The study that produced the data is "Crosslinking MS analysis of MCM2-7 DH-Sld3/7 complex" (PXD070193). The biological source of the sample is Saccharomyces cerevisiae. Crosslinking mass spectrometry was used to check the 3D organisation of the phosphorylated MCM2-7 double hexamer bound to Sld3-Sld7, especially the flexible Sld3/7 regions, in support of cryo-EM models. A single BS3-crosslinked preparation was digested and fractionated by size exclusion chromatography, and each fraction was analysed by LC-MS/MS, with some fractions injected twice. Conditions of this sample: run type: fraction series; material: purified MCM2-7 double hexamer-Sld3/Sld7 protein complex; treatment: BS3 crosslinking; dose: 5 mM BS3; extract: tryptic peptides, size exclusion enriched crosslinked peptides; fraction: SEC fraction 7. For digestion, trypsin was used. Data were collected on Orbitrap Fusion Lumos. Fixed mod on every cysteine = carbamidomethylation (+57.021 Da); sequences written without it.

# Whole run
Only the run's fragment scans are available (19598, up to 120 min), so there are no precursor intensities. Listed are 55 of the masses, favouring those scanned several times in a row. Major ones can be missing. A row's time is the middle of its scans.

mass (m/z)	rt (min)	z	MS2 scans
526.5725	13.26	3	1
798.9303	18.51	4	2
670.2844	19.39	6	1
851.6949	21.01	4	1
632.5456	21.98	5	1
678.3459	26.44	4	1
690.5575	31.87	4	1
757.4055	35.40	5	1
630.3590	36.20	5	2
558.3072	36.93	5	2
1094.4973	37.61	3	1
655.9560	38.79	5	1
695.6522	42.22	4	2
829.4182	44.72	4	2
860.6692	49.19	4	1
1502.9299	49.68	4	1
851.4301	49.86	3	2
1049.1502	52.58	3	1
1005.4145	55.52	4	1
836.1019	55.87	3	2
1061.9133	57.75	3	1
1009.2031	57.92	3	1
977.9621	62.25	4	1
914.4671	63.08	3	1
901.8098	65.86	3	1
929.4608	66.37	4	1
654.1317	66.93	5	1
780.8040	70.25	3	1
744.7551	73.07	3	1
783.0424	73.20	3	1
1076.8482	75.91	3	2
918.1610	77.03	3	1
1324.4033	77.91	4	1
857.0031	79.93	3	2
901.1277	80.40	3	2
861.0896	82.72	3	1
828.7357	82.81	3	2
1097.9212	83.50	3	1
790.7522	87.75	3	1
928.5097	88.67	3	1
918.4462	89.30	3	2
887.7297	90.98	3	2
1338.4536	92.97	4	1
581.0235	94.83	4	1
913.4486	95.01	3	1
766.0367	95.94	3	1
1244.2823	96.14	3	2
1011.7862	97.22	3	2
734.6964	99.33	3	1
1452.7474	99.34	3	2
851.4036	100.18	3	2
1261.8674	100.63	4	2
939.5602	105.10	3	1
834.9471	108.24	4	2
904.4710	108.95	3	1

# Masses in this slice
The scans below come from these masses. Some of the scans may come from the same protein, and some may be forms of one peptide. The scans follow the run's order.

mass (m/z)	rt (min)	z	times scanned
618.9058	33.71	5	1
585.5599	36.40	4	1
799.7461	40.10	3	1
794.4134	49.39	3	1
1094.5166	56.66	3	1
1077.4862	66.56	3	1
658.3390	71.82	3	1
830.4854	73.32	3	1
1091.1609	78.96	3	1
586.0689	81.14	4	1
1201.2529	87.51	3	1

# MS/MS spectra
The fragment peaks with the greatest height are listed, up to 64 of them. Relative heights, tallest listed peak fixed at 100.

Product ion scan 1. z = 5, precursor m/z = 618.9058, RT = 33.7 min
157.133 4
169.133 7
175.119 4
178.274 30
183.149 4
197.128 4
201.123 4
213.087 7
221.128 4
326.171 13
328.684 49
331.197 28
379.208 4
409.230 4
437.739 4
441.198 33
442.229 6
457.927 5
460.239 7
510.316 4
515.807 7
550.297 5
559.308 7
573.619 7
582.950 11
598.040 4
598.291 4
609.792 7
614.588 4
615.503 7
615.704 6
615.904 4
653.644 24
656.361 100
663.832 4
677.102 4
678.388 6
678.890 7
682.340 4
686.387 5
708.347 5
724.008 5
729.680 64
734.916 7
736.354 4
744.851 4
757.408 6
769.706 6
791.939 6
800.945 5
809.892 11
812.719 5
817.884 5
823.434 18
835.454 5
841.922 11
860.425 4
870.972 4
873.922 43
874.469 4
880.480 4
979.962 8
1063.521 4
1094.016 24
Ranked matches:
#1 LAEHVTYVHM(ox)HNK(ac)QPDLDFTPVEPSK (very low)
From: DNA replication licensing factor MCM7 (MCM7, P38132), if the peptide is right
Assignments: 331.197 -> y3, 460.239 -> y4, 559.308 -> y5, 656.361 -> y6, 328.684 -> y6²⁺, 757.408 -> y7, 379.208 -> y7²⁺, 550.297 -> b5, 809.892 -> b13²⁺, 873.922 -> b14²⁺, 582.950 -> b14³⁺, 979.962 -> b16²⁺, 653.644 -> b16³⁺, 1094.016 -> b18²⁺, 729.680 -> b18³⁺, 442.229 -> y4-H2O, 663.832 -> y12-H2O²⁺, 157.133 -> a2, 615.503 -> precursor-NH3⁵⁺, 169.133 -> internal PV-CO, 197.128 -> internal PV, 201.123 -> internal VT, 213.087 -> internal PD, 326.171 -> internal PDL, 441.198 -> internal PDLD, 615.704 -> precursor-NH3⁵⁺ iso1, 615.904 -> precursor-NH3⁵⁺ iso2

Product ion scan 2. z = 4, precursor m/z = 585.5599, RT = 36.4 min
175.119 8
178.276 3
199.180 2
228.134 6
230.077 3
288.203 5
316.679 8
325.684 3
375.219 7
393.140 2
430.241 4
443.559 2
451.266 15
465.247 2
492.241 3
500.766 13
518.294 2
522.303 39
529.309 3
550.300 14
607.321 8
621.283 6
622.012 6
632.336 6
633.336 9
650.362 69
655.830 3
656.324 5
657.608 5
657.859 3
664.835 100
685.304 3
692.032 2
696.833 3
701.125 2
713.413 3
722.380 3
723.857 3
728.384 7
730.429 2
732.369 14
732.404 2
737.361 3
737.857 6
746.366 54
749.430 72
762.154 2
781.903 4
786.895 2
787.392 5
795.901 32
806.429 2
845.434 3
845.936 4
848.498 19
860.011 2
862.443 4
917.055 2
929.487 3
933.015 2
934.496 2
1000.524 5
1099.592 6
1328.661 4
Ranked matches:
#1 TKRPVMSEAVNDYVVQAYIR (high)
From: DNA replication licensing factor MCM7 (MCM7, P38132)
Assignments: 175.119 -> y1, 288.203 -> y2, 451.266 -> y3, 522.303 -> y4, 650.362 -> y5, 325.684 -> y5²⁺, 749.430 -> y6, 375.219 -> y6²⁺, 848.498 -> y7, 713.413 -> b6, 929.487 -> b8, 465.247 -> b8²⁺, 1000.524 -> b9, 500.766 -> b9²⁺, 1099.592 -> b10, 550.300 -> b10²⁺, 607.321 -> b11²⁺, 1328.661 -> b12, 664.835 -> b12²⁺, 443.559 -> b12³⁺, 746.366 -> b13²⁺, 795.901 -> b14²⁺, 845.434 -> b15²⁺, 722.380 -> b19³⁺, 633.336 -> y5-NH3, 732.404 -> y6-NH3, 655.830 -> b12-H2O²⁺, 656.324 -> b12-NH3²⁺, 737.361 -> b13-H2O²⁺, 737.857 -> b13-NH3²⁺, 786.895 -> b14-H2O²⁺, 787.392 -> b14-NH3²⁺, 228.134 -> internal VQ, 230.077 -> internal ND, 393.140 -> internal NDY, 845.936 -> b15²⁺ iso1

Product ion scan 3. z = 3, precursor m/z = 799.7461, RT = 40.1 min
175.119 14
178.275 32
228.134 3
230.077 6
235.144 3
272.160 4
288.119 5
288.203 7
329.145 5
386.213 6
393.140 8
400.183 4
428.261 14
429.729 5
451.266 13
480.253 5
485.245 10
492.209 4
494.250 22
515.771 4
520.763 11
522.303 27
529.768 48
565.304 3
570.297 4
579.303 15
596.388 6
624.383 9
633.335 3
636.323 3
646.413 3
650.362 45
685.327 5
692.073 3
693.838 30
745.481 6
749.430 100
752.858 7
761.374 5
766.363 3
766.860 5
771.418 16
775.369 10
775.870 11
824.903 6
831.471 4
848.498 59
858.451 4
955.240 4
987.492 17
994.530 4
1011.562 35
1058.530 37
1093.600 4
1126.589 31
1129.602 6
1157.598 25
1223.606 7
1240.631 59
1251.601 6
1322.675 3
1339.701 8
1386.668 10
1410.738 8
Compared with scan 2, this peptide measures about 58.01 Da heavier. Recurring here: that scan's y1, y2, y3, y4, y5, y6 and y7. Shifted by that mass, divided by the ion's charge: scan 2's b6 to 771.418, b8 to 987.492, b8²⁺ to 494.250, b9 to 1058.530, b9²⁺ to 529.768.
Ranked matches:
#1 TK(ac)RPVM(ox)SEAVNDYVVQAYIR (low)
#2 (ac)-TKRPVM(ox)SEAVNDYVVQAYIR (very low)
From: DNA replication licensing factor MCM7 (MCM7, P38132)
Assignments for the first candidate: 175.119 -> y1, 288.203 -> y2, 451.266 -> y3, 522.303 -> y4, 650.362 -> y5, 749.430 -> y6, 848.498 -> y7, 1011.562 -> y8, 1126.589 -> y9, 1240.631 -> y10, 1339.701 -> y11, 1410.738 -> y12, 272.160 -> b2, 428.261 -> b3, 624.383 -> b5, 771.418 -> b6, 386.213 -> b6²⁺, 858.451 -> b7, 429.729 -> b7²⁺, 987.492 -> b8, 494.250 -> b8²⁺, 1058.530 -> b9, 529.768 -> b9²⁺, 1157.598 -> b10, 579.303 -> b10²⁺, 636.323 -> b11²⁺, 1386.668 -> b12, 693.838 -> b12²⁺, 775.369 -> b13²⁺, 824.903 -> b14²⁺, 633.335 -> y5-NH3, 831.471 -> y7-NH3, 994.530 -> y8-NH3, 1223.606 -> y10-NH3, 1322.675 -> y11-NH3, 485.245 -> b8-H2O²⁺, 520.763 -> b9-H2O²⁺, 1093.600 -> b10-CH4SO, 570.297 -> b10-H2O²⁺, 685.327 -> b12-NH3²⁺, 766.363 -> b13-H2O²⁺, 766.860 -> b13-NH3²⁺, 596.388 -> a5, 1129.602 -> a10, 228.134 -> internal VQ, 230.077 -> internal ND, 288.119 -> internal SEA, 329.145 -> internal VND, 393.140 -> internal NDY, 400.183 -> internal AVND, 492.209 -> internal VNDY, 775.870 -> b13²⁺ iso1

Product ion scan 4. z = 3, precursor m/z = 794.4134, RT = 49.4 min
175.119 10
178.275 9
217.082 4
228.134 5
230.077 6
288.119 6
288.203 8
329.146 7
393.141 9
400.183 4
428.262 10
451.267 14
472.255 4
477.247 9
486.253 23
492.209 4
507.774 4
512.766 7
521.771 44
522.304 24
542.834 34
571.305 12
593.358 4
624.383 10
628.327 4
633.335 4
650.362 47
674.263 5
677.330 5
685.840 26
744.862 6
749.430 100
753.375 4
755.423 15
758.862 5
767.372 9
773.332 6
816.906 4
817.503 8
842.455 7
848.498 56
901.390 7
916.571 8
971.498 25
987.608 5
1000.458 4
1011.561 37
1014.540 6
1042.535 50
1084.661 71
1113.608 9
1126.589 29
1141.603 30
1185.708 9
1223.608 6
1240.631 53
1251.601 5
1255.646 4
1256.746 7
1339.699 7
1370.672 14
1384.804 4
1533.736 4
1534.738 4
Relative to scan 2, this peptide measures about 42.01 Da heavier. Shared peaks include that scan's y1, y2, y3, y4, y5, y6 and y7. Moved by the same mass, divided by the ion's charge: scan 2's b6 to 755.423, b8 to 971.498, b8²⁺ to 486.253, b9 to 1042.535, b9²⁺ to 521.771.
Ranked matches:
#1 TK(ac)RPVMSEAVNDYVVQAYIR (medium)
#2 (ac)-TKRPVMSEAVNDYVVQAYIR (very low)
From: DNA replication licensing factor MCM7 (MCM7, P38132)
Assignments for the first candidate: 175.119 -> y1, 288.203 -> y2, 451.267 -> y3, 522.304 -> y4, 650.362 -> y5, 749.430 -> y6, 848.498 -> y7, 1011.561 -> y8, 1126.589 -> y9, 1240.631 -> y10, 1339.699 -> y11, 428.262 -> b3, 624.383 -> b5, 755.423 -> b6, 842.455 -> b7, 971.498 -> b8, 486.253 -> b8²⁺, 1042.535 -> b9, 521.771 -> b9²⁺, 1141.603 -> b10, 571.305 -> b10²⁺, 1255.646 -> b11, 628.327 -> b11²⁺, 1370.672 -> b12, 685.840 -> b12²⁺, 1533.736 -> b13, 767.372 -> b13²⁺, 816.906 -> b14²⁺, 633.335 -> y5-NH3, 1223.608 -> y10-NH3, 477.247 -> b8-H2O²⁺, 512.766 -> b9-H2O²⁺, 677.330 -> b12-NH3²⁺, 758.862 -> b13-NH3²⁺, 1014.540 -> a9, 1113.608 -> a10, 217.082 -> internal SE, 228.134 -> internal VQ, 230.077 -> internal ND, 288.119 -> internal SEA, 329.146 -> internal VND, 393.141 -> internal NDY, 400.183 -> internal AVND, 492.209 -> internal VNDY, 1534.738 -> b13 iso1

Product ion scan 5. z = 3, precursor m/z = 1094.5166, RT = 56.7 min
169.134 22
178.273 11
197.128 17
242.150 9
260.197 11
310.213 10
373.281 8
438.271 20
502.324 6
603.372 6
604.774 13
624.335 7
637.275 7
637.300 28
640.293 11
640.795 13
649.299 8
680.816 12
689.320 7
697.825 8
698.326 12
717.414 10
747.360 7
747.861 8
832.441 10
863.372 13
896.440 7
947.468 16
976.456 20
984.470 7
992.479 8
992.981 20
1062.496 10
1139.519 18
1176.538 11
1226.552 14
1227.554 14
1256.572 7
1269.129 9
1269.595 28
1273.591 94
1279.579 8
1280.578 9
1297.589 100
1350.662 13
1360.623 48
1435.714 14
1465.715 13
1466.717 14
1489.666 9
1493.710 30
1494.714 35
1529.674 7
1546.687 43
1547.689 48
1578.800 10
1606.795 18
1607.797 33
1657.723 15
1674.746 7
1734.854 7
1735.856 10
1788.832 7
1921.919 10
Ranked matches:
#1 MSFDRPEIYSAPVLQGESPNDDDNTEIIK isolated at M+1 (high)
From: Minichromosome maintenance protein 5 (MCM5, P29496)
Assignments: 260.197 -> y2, 373.281 -> y3, 502.324 -> y4, 603.372 -> y5, 717.414 -> y6, 832.441 -> y7, 947.468 -> y8, 1062.496 -> y9, 1176.538 -> y10, 1273.591 -> y11, 637.300 -> y11²⁺, 1360.623 -> y12, 680.816 -> y12²⁺, 1489.666 -> y13, 1546.687 -> y14, 1674.746 -> y15, 992.479 -> y18²⁺, 637.275 -> b5, 863.372 -> b7, 976.456 -> b8, 1139.519 -> b9, 1226.552 -> b10, 1297.589 -> b11, 649.299 -> b11²⁺, 697.825 -> b12²⁺, 1493.710 -> b13, 747.360 -> b13²⁺, 1606.795 -> b14, 1734.854 -> b15, 896.440 -> b16²⁺, 1256.572 -> y11-NH3, 1529.674 -> y14-NH3, 1657.723 -> y15-NH3, 604.774 -> b10-H2O²⁺, 1279.579 -> b11-H2O, 640.293 -> b11-H2O²⁺, 1269.595 -> a11, 1465.715 -> a13, 1578.800 -> a14, 169.134 -> internal PV-CO, 197.128 -> internal PV, 242.150 -> internal LQ, 310.213 -> internal PVL, 438.271 -> internal PVLQ, 624.335 -> internal PVLQGE, 640.795 -> b11-H2O²⁺ iso1, 698.326 -> b12²⁺ iso1, 747.861 -> b13²⁺ iso1, 992.981 -> y18²⁺ iso1, 1227.554 -> b10 iso1, 1280.578 -> b11-H2O iso1, 1466.717 -> a13 iso1, 1494.714 -> b13 iso1, 1547.689 -> y14 iso1, 1607.797 -> b14 iso1, 1735.856 -> b15 iso1

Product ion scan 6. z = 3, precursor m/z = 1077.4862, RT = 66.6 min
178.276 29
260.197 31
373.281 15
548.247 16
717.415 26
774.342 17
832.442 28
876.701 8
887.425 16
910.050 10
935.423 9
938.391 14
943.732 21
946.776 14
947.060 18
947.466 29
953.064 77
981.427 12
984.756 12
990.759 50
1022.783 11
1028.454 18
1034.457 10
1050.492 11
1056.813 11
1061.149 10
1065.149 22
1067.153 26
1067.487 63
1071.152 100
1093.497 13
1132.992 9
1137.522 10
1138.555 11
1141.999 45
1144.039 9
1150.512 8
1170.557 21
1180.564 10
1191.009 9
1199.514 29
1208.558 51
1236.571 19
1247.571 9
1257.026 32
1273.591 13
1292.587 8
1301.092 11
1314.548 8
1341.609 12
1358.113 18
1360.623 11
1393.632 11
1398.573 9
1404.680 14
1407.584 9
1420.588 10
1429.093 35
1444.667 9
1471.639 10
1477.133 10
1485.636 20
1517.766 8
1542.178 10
Ranked matches:
#1 SFDRPEIYS(ph)APVLQGESPNDDDNTEIIK isolated at M+1 (low)
#2 S(ph)FDRPEIYSAPVLQGESPNDDDNTEIIK isolated at M+1 (very low)
#3 SFDRPEIY(ph)SAPVLQGESPNDDDNTEIIK isolated at M+1 (very low)
From: Minichromosome maintenance protein 5 (MCM5, P29496), if the peptide is right
Assignments for the first candidate: 260.197 -> y2, 373.281 -> y3, 717.415 -> y6, 832.442 -> y7, 947.466 -> y8, 1273.591 -> y11, 1360.623 -> y12, 935.423 -> b16²⁺, 1141.999 -> b20²⁺, 1199.514 -> b21²⁺, 1257.026 -> b22²⁺, 1429.093 -> b25²⁺, 1485.636 -> b26²⁺, 1542.178 -> b27²⁺, 1144.039 -> y21-H3PO4²⁺, 1132.992 -> b20-H2O²⁺, 1191.009 -> b21-NH3²⁺, 1420.588 -> b25-NH3²⁺, 1477.133 -> b26-NH3²⁺, 1071.152 -> precursor-H2O³⁺

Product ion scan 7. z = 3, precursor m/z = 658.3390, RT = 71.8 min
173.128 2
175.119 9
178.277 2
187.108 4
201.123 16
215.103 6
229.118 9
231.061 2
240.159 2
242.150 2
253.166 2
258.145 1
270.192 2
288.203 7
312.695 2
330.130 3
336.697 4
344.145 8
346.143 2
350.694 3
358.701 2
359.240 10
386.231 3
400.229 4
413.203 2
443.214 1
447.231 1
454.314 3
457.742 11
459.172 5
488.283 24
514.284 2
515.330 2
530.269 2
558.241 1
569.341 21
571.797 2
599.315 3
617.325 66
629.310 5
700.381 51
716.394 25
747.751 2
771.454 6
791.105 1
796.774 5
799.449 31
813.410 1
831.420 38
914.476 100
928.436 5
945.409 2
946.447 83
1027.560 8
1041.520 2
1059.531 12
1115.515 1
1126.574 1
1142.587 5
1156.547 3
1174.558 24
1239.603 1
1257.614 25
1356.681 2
Ranked matches:
#1 LRLADMVDIDDVEEALR (high)
From: DNA replication licensing factor MCM7 (MCM7, P38132)
Assignments: 175.119 -> y1, 288.203 -> y2, 359.240 -> y3, 488.283 -> y4, 617.325 -> y5, 716.394 -> y6, 358.701 -> y6²⁺, 831.420 -> y7, 946.447 -> y8, 1059.531 -> y9, 530.269 -> y9²⁺, 1174.558 -> y10, 270.192 -> b2, 454.314 -> b4, 569.341 -> b5, 700.381 -> b6, 350.694 -> b6²⁺, 799.449 -> b7, 400.229 -> b7²⁺, 914.476 -> b8, 457.742 -> b8²⁺, 1027.560 -> b9, 514.284 -> b9²⁺, 1142.587 -> b10, 571.797 -> b10²⁺, 1257.614 -> b11, 629.310 -> b11²⁺, 1356.681 -> b12, 599.315 -> y5-H2O, 813.410 -> y7-H2O, 928.436 -> y8-H2O, 1041.520 -> y9-H2O, 1156.547 -> y10-H2O, 253.166 -> b2-NH3, 1239.603 -> b11-H2O, 771.454 -> a7, 187.108 -> internal VD-CO, 201.123 -> internal DI-CO, 215.103 -> internal VD, 229.118 -> internal DI, 231.061 -> internal DD, 330.130 -> internal DDV, 344.145 -> internal DID, 346.143 -> internal DMV, 443.214 -> internal VDID, 459.172 -> internal DIDD

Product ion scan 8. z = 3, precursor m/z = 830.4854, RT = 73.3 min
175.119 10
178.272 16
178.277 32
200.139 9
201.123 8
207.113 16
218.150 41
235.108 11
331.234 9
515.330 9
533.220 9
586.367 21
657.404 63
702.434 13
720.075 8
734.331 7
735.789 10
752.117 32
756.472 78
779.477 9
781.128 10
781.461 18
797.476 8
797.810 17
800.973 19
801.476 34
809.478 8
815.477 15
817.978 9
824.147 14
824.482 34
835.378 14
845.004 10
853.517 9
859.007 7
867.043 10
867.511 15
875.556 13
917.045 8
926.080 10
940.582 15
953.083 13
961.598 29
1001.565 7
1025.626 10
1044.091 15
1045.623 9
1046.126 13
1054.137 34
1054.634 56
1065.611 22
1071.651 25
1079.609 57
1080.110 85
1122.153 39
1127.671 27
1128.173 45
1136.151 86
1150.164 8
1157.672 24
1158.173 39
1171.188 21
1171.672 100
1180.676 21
Ranked matches:
#1 FSFGQATPRTLLGIIRLSQALAK isolated at M+1 (high)
From: DNA replication licensing factor MCM7 (MCM7, P38132)
Assignments: 218.150 -> y2, 331.234 -> y3, 875.556 -> y16²⁺, 926.080 -> y17²⁺, 961.598 -> y18²⁺, 1025.626 -> y19²⁺, 1054.137 -> y20²⁺, 1127.671 -> y21²⁺, 752.117 -> y21³⁺, 1171.188 -> y22²⁺, 781.128 -> y22³⁺, 235.108 -> b2, 1044.091 -> b19²⁺, 1079.609 -> b20²⁺, 1136.151 -> b21²⁺, 1171.672 -> b22²⁺, 200.139 -> y2-H2O, 201.123 -> y2-NH3, 867.043 -> y16-NH3²⁺, 953.083 -> y18-NH3²⁺, 1045.623 -> y20-NH3²⁺, 207.113 -> a2, 824.147 -> precursor-H2O³⁺, 824.482 -> precursor-NH3³⁺, 781.461 -> y22³⁺ iso1, 1046.126 -> y20-NH3²⁺ iso1, 1054.634 -> y20²⁺ iso1, 1080.110 -> b20²⁺ iso1, 1128.173 -> y21²⁺ iso1

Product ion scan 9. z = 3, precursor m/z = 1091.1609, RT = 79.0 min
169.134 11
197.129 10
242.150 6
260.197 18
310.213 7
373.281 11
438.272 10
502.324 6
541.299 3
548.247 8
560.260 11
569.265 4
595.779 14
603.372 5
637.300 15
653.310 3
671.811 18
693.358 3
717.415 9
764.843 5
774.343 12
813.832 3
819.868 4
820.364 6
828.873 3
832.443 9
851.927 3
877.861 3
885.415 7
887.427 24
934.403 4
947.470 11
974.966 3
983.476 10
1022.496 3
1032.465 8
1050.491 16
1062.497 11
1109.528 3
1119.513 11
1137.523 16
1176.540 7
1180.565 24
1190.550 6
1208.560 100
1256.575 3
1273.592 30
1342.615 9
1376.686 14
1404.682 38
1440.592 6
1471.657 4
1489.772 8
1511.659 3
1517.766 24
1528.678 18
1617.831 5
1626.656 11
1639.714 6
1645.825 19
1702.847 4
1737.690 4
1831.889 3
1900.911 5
Ranked matches:
#1 (ac)-SFDRPEIYSAPVLQGES(ph)PNDDDNTEIIK (high)
From: Minichromosome maintenance protein 5 (MCM5, P29496)
Assignments: 260.197 -> y2, 373.281 -> y3, 502.324 -> y4, 603.372 -> y5, 717.415 -> y6, 832.443 -> y7, 947.470 -> y8, 1062.497 -> y9, 1176.540 -> y10, 1273.592 -> y11, 637.300 -> y11²⁺, 1440.592 -> y12, 1626.656 -> y14, 813.832 -> y14²⁺, 877.861 -> y15²⁺, 934.403 -> y16²⁺, 1032.465 -> y18²⁺, 548.247 -> b4, 774.343 -> b6, 887.427 -> b7, 1050.491 -> b8, 1137.523 -> b9, 569.265 -> b9²⁺, 1208.560 -> b10, 653.310 -> b11²⁺, 1404.682 -> b12, 1517.766 -> b13, 1645.825 -> b14, 1702.847 -> b15, 851.927 -> b15²⁺, 1831.889 -> b16, 1256.575 -> y11-NH3, 1342.615 -> y12-H3PO4, 671.811 -> y12-H3PO4²⁺, 1471.657 -> y13-H3PO4, 1528.678 -> y14-H3PO4, 764.843 -> y14-H3PO4²⁺, 1737.690 -> y15-NH3, 828.873 -> y15-H3PO4²⁺, 885.415 -> y16-H3PO4²⁺, 983.476 -> y18-H3PO4²⁺, 1119.513 -> b9-H2O, 560.260 -> b9-H2O²⁺, 1190.550 -> b10-H2O, 595.779 -> b10-H2O²⁺, 1900.911 -> b17-H3PO4, 1022.496 -> a8, 1109.528 -> a9, 1180.565 -> a10, 1376.686 -> a12, 1489.772 -> a13, 1617.831 -> a14, 169.134 -> internal PV-CO, 197.129 -> internal PV, 242.150 -> internal LQ, 310.213 -> internal PVL, 438.272 -> internal PVLQ

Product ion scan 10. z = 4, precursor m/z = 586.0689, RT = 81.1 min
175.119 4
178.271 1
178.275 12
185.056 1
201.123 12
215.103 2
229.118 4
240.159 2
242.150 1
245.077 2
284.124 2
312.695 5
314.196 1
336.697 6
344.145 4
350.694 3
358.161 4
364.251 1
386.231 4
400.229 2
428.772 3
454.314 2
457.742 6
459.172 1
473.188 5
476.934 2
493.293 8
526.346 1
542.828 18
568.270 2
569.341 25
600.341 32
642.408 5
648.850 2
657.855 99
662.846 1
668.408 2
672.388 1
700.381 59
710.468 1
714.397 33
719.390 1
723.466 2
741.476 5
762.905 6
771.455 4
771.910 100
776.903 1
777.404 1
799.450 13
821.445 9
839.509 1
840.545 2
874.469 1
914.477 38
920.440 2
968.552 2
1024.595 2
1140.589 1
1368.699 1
Compared with scan 7, this peptide measures about 368.25 Da heavier. The peaks in common include that scan's b5, b6, b6²⁺, b7, b7²⁺, b8, b8²⁺ and y1. Moved by the same mass, divided by the ion's charge: scan 7's y6²⁺ to 542.828 (y9²⁺ here), y9²⁺ to 714.397 (y12²⁺ here).
Ranked matches:
#1 LRLADMVDIDDVEEALRLVR (high)
From: DNA replication licensing factor MCM7 (MCM7, P38132)
Assignments: 175.119 -> y1, 364.251 -> y6²⁺, 428.772 -> y7²⁺, 493.293 -> y8²⁺, 542.828 -> y9²⁺, 600.341 -> y10²⁺, 657.855 -> y11²⁺, 714.397 -> y12²⁺, 771.910 -> y13²⁺, 821.445 -> y14²⁺, 454.314 -> b4, 569.341 -> b5, 700.381 -> b6, 350.694 -> b6²⁺, 799.450 -> b7, 400.229 -> b7²⁺, 914.477 -> b8, 457.742 -> b8²⁺, 526.346 -> y4-NH3, 710.468 -> y6-NH3, 839.509 -> y7-NH3, 968.552 -> y8-NH3, 648.850 -> y11-H2O²⁺, 762.905 -> y13-H2O²⁺, 672.388 -> a6, 771.455 -> a7, 201.123 -> internal DI-CO, 215.103 -> internal VD, 229.118 -> internal DI, 344.145 -> internal DID, 358.161 -> internal VEE, 459.172 -> internal DIDD, 473.188 -> internal DVEE

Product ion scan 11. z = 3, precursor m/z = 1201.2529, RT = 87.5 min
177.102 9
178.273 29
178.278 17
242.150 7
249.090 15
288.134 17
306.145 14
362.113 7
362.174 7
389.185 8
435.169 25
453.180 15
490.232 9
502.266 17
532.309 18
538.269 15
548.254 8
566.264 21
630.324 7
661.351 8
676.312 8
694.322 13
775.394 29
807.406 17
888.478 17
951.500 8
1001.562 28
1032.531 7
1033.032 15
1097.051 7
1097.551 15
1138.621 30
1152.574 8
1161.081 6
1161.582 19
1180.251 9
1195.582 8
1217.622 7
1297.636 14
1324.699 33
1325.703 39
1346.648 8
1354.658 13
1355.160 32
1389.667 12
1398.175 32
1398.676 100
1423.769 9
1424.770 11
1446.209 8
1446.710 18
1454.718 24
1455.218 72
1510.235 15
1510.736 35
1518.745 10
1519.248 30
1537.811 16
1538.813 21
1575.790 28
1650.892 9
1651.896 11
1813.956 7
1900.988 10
Ranked matches:
#1 GFTM(ox)LQLSNCIQEYSYLNVWHLINEGNTLK (high)
From: DNA replication licensing factor MCM7 (MCM7, P38132)
Assignments: 532.309 -> y5, 661.351 -> y6, 775.394 -> y7, 888.478 -> y8, 1001.562 -> y9, 1138.621 -> y10, 1324.699 -> y11, 1423.769 -> y12, 1537.811 -> y13, 1650.892 -> y14, 1813.956 -> y15, 1900.988 -> y16, 1032.531 -> y17²⁺, 1097.051 -> y18²⁺, 1161.081 -> y19²⁺, 1217.622 -> y20²⁺, 1297.636 -> y21²⁺, 1354.658 -> y22²⁺, 1398.175 -> y23²⁺, 1454.718 -> y24²⁺, 1518.745 -> y25²⁺, 306.145 -> b3, 453.180 -> b4, 566.264 -> b5, 694.322 -> b6, 807.406 -> b7, 1152.574 -> y19-NH3²⁺, 1389.667 -> y23-NH3²⁺, 1446.209 -> y24-NH3²⁺, 1510.235 -> y25-NH3²⁺, 288.134 -> b3-H2O, 389.185 -> b4-CH4SO, 435.169 -> b4-H2O, 502.266 -> b5-CH4SO, 548.254 -> b5-H2O, 630.324 -> b6-CH4SO, 676.312 -> b6-H2O, 177.102 -> a2, 538.269 -> a5, 1195.582 -> precursor-NH3³⁺, 242.150 -> internal LQ, 249.090 -> internal TM(ox), 362.113 -> internal SNC, 362.174 -> internal TM(ox)L, 490.232 -> internal TM(ox)LQ, 1033.032 -> y17²⁺ iso1, 1097.551 -> y18²⁺ iso1, 1325.703 -> y11 iso1, 1355.160 -> y22²⁺ iso1, 1398.676 -> y23²⁺ iso1, 1424.770 -> y12 iso1, 1446.710 -> y24-NH3²⁺ iso1, 1455.218 -> y24²⁺ iso1, 1510.736 -> y25-NH3²⁺ iso1, 1519.248 -> y25²⁺ iso1, 1538.813 -> y13 iso1, 1651.896 -> y14 iso1

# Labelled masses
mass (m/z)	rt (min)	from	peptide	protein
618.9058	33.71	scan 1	LAEHVTYVHM(ox)HNK(ac)QPDLDFTPVEPSK (only a guess)	MCM7, if the peptide is right
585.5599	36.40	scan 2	TKRPVMSEAVNDYVVQAYIR	MCM7
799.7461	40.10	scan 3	TK(ac)RPVM(ox)SEAVNDYVVQAYIR (site uncertain)	MCM7
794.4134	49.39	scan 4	TK(ac)RPVMSEAVNDYVVQAYIR (site uncertain)	MCM7
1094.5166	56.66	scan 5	MSFDRPEIYSAPVLQGESPNDDDNTEIIK isolated at M+1	MCM5
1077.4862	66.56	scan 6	SFDRPEIYS(ph)APVLQGESPNDDDNTEIIK isolated at M+1 (only a guess)	MCM5, if the peptide is right
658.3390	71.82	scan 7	LRLADMVDIDDVEEALR	MCM7
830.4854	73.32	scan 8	FSFGQATPRTLLGIIRLSQALAK isolated at M+1	MCM7
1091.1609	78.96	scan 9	(ac)-SFDRPEIYSAPVLQGES(ph)PNDDDNTEIIK	MCM5
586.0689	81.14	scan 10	LRLADMVDIDDVEEALRLVR	MCM7
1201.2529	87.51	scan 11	GFTM(ox)LQLSNCIQEYSYLNVWHLINEGNTLK	MCM7

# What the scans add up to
- Scans 2, 3, 4, 7, 8, 10 and 11: 5 peptides of DNA replication licensing factor MCM7 (MCM7, P38132). These scans cover residues 647-666, 679-721 and 773-802 of its 845 residues. Scan 1 may belong here too.
- Scans 5 and 9: 2 peptides of Minichromosome maintenance protein 5 (MCM5, P29496). These scans cover residues 1-29 of its 775 residues. Scan 6 may belong here too.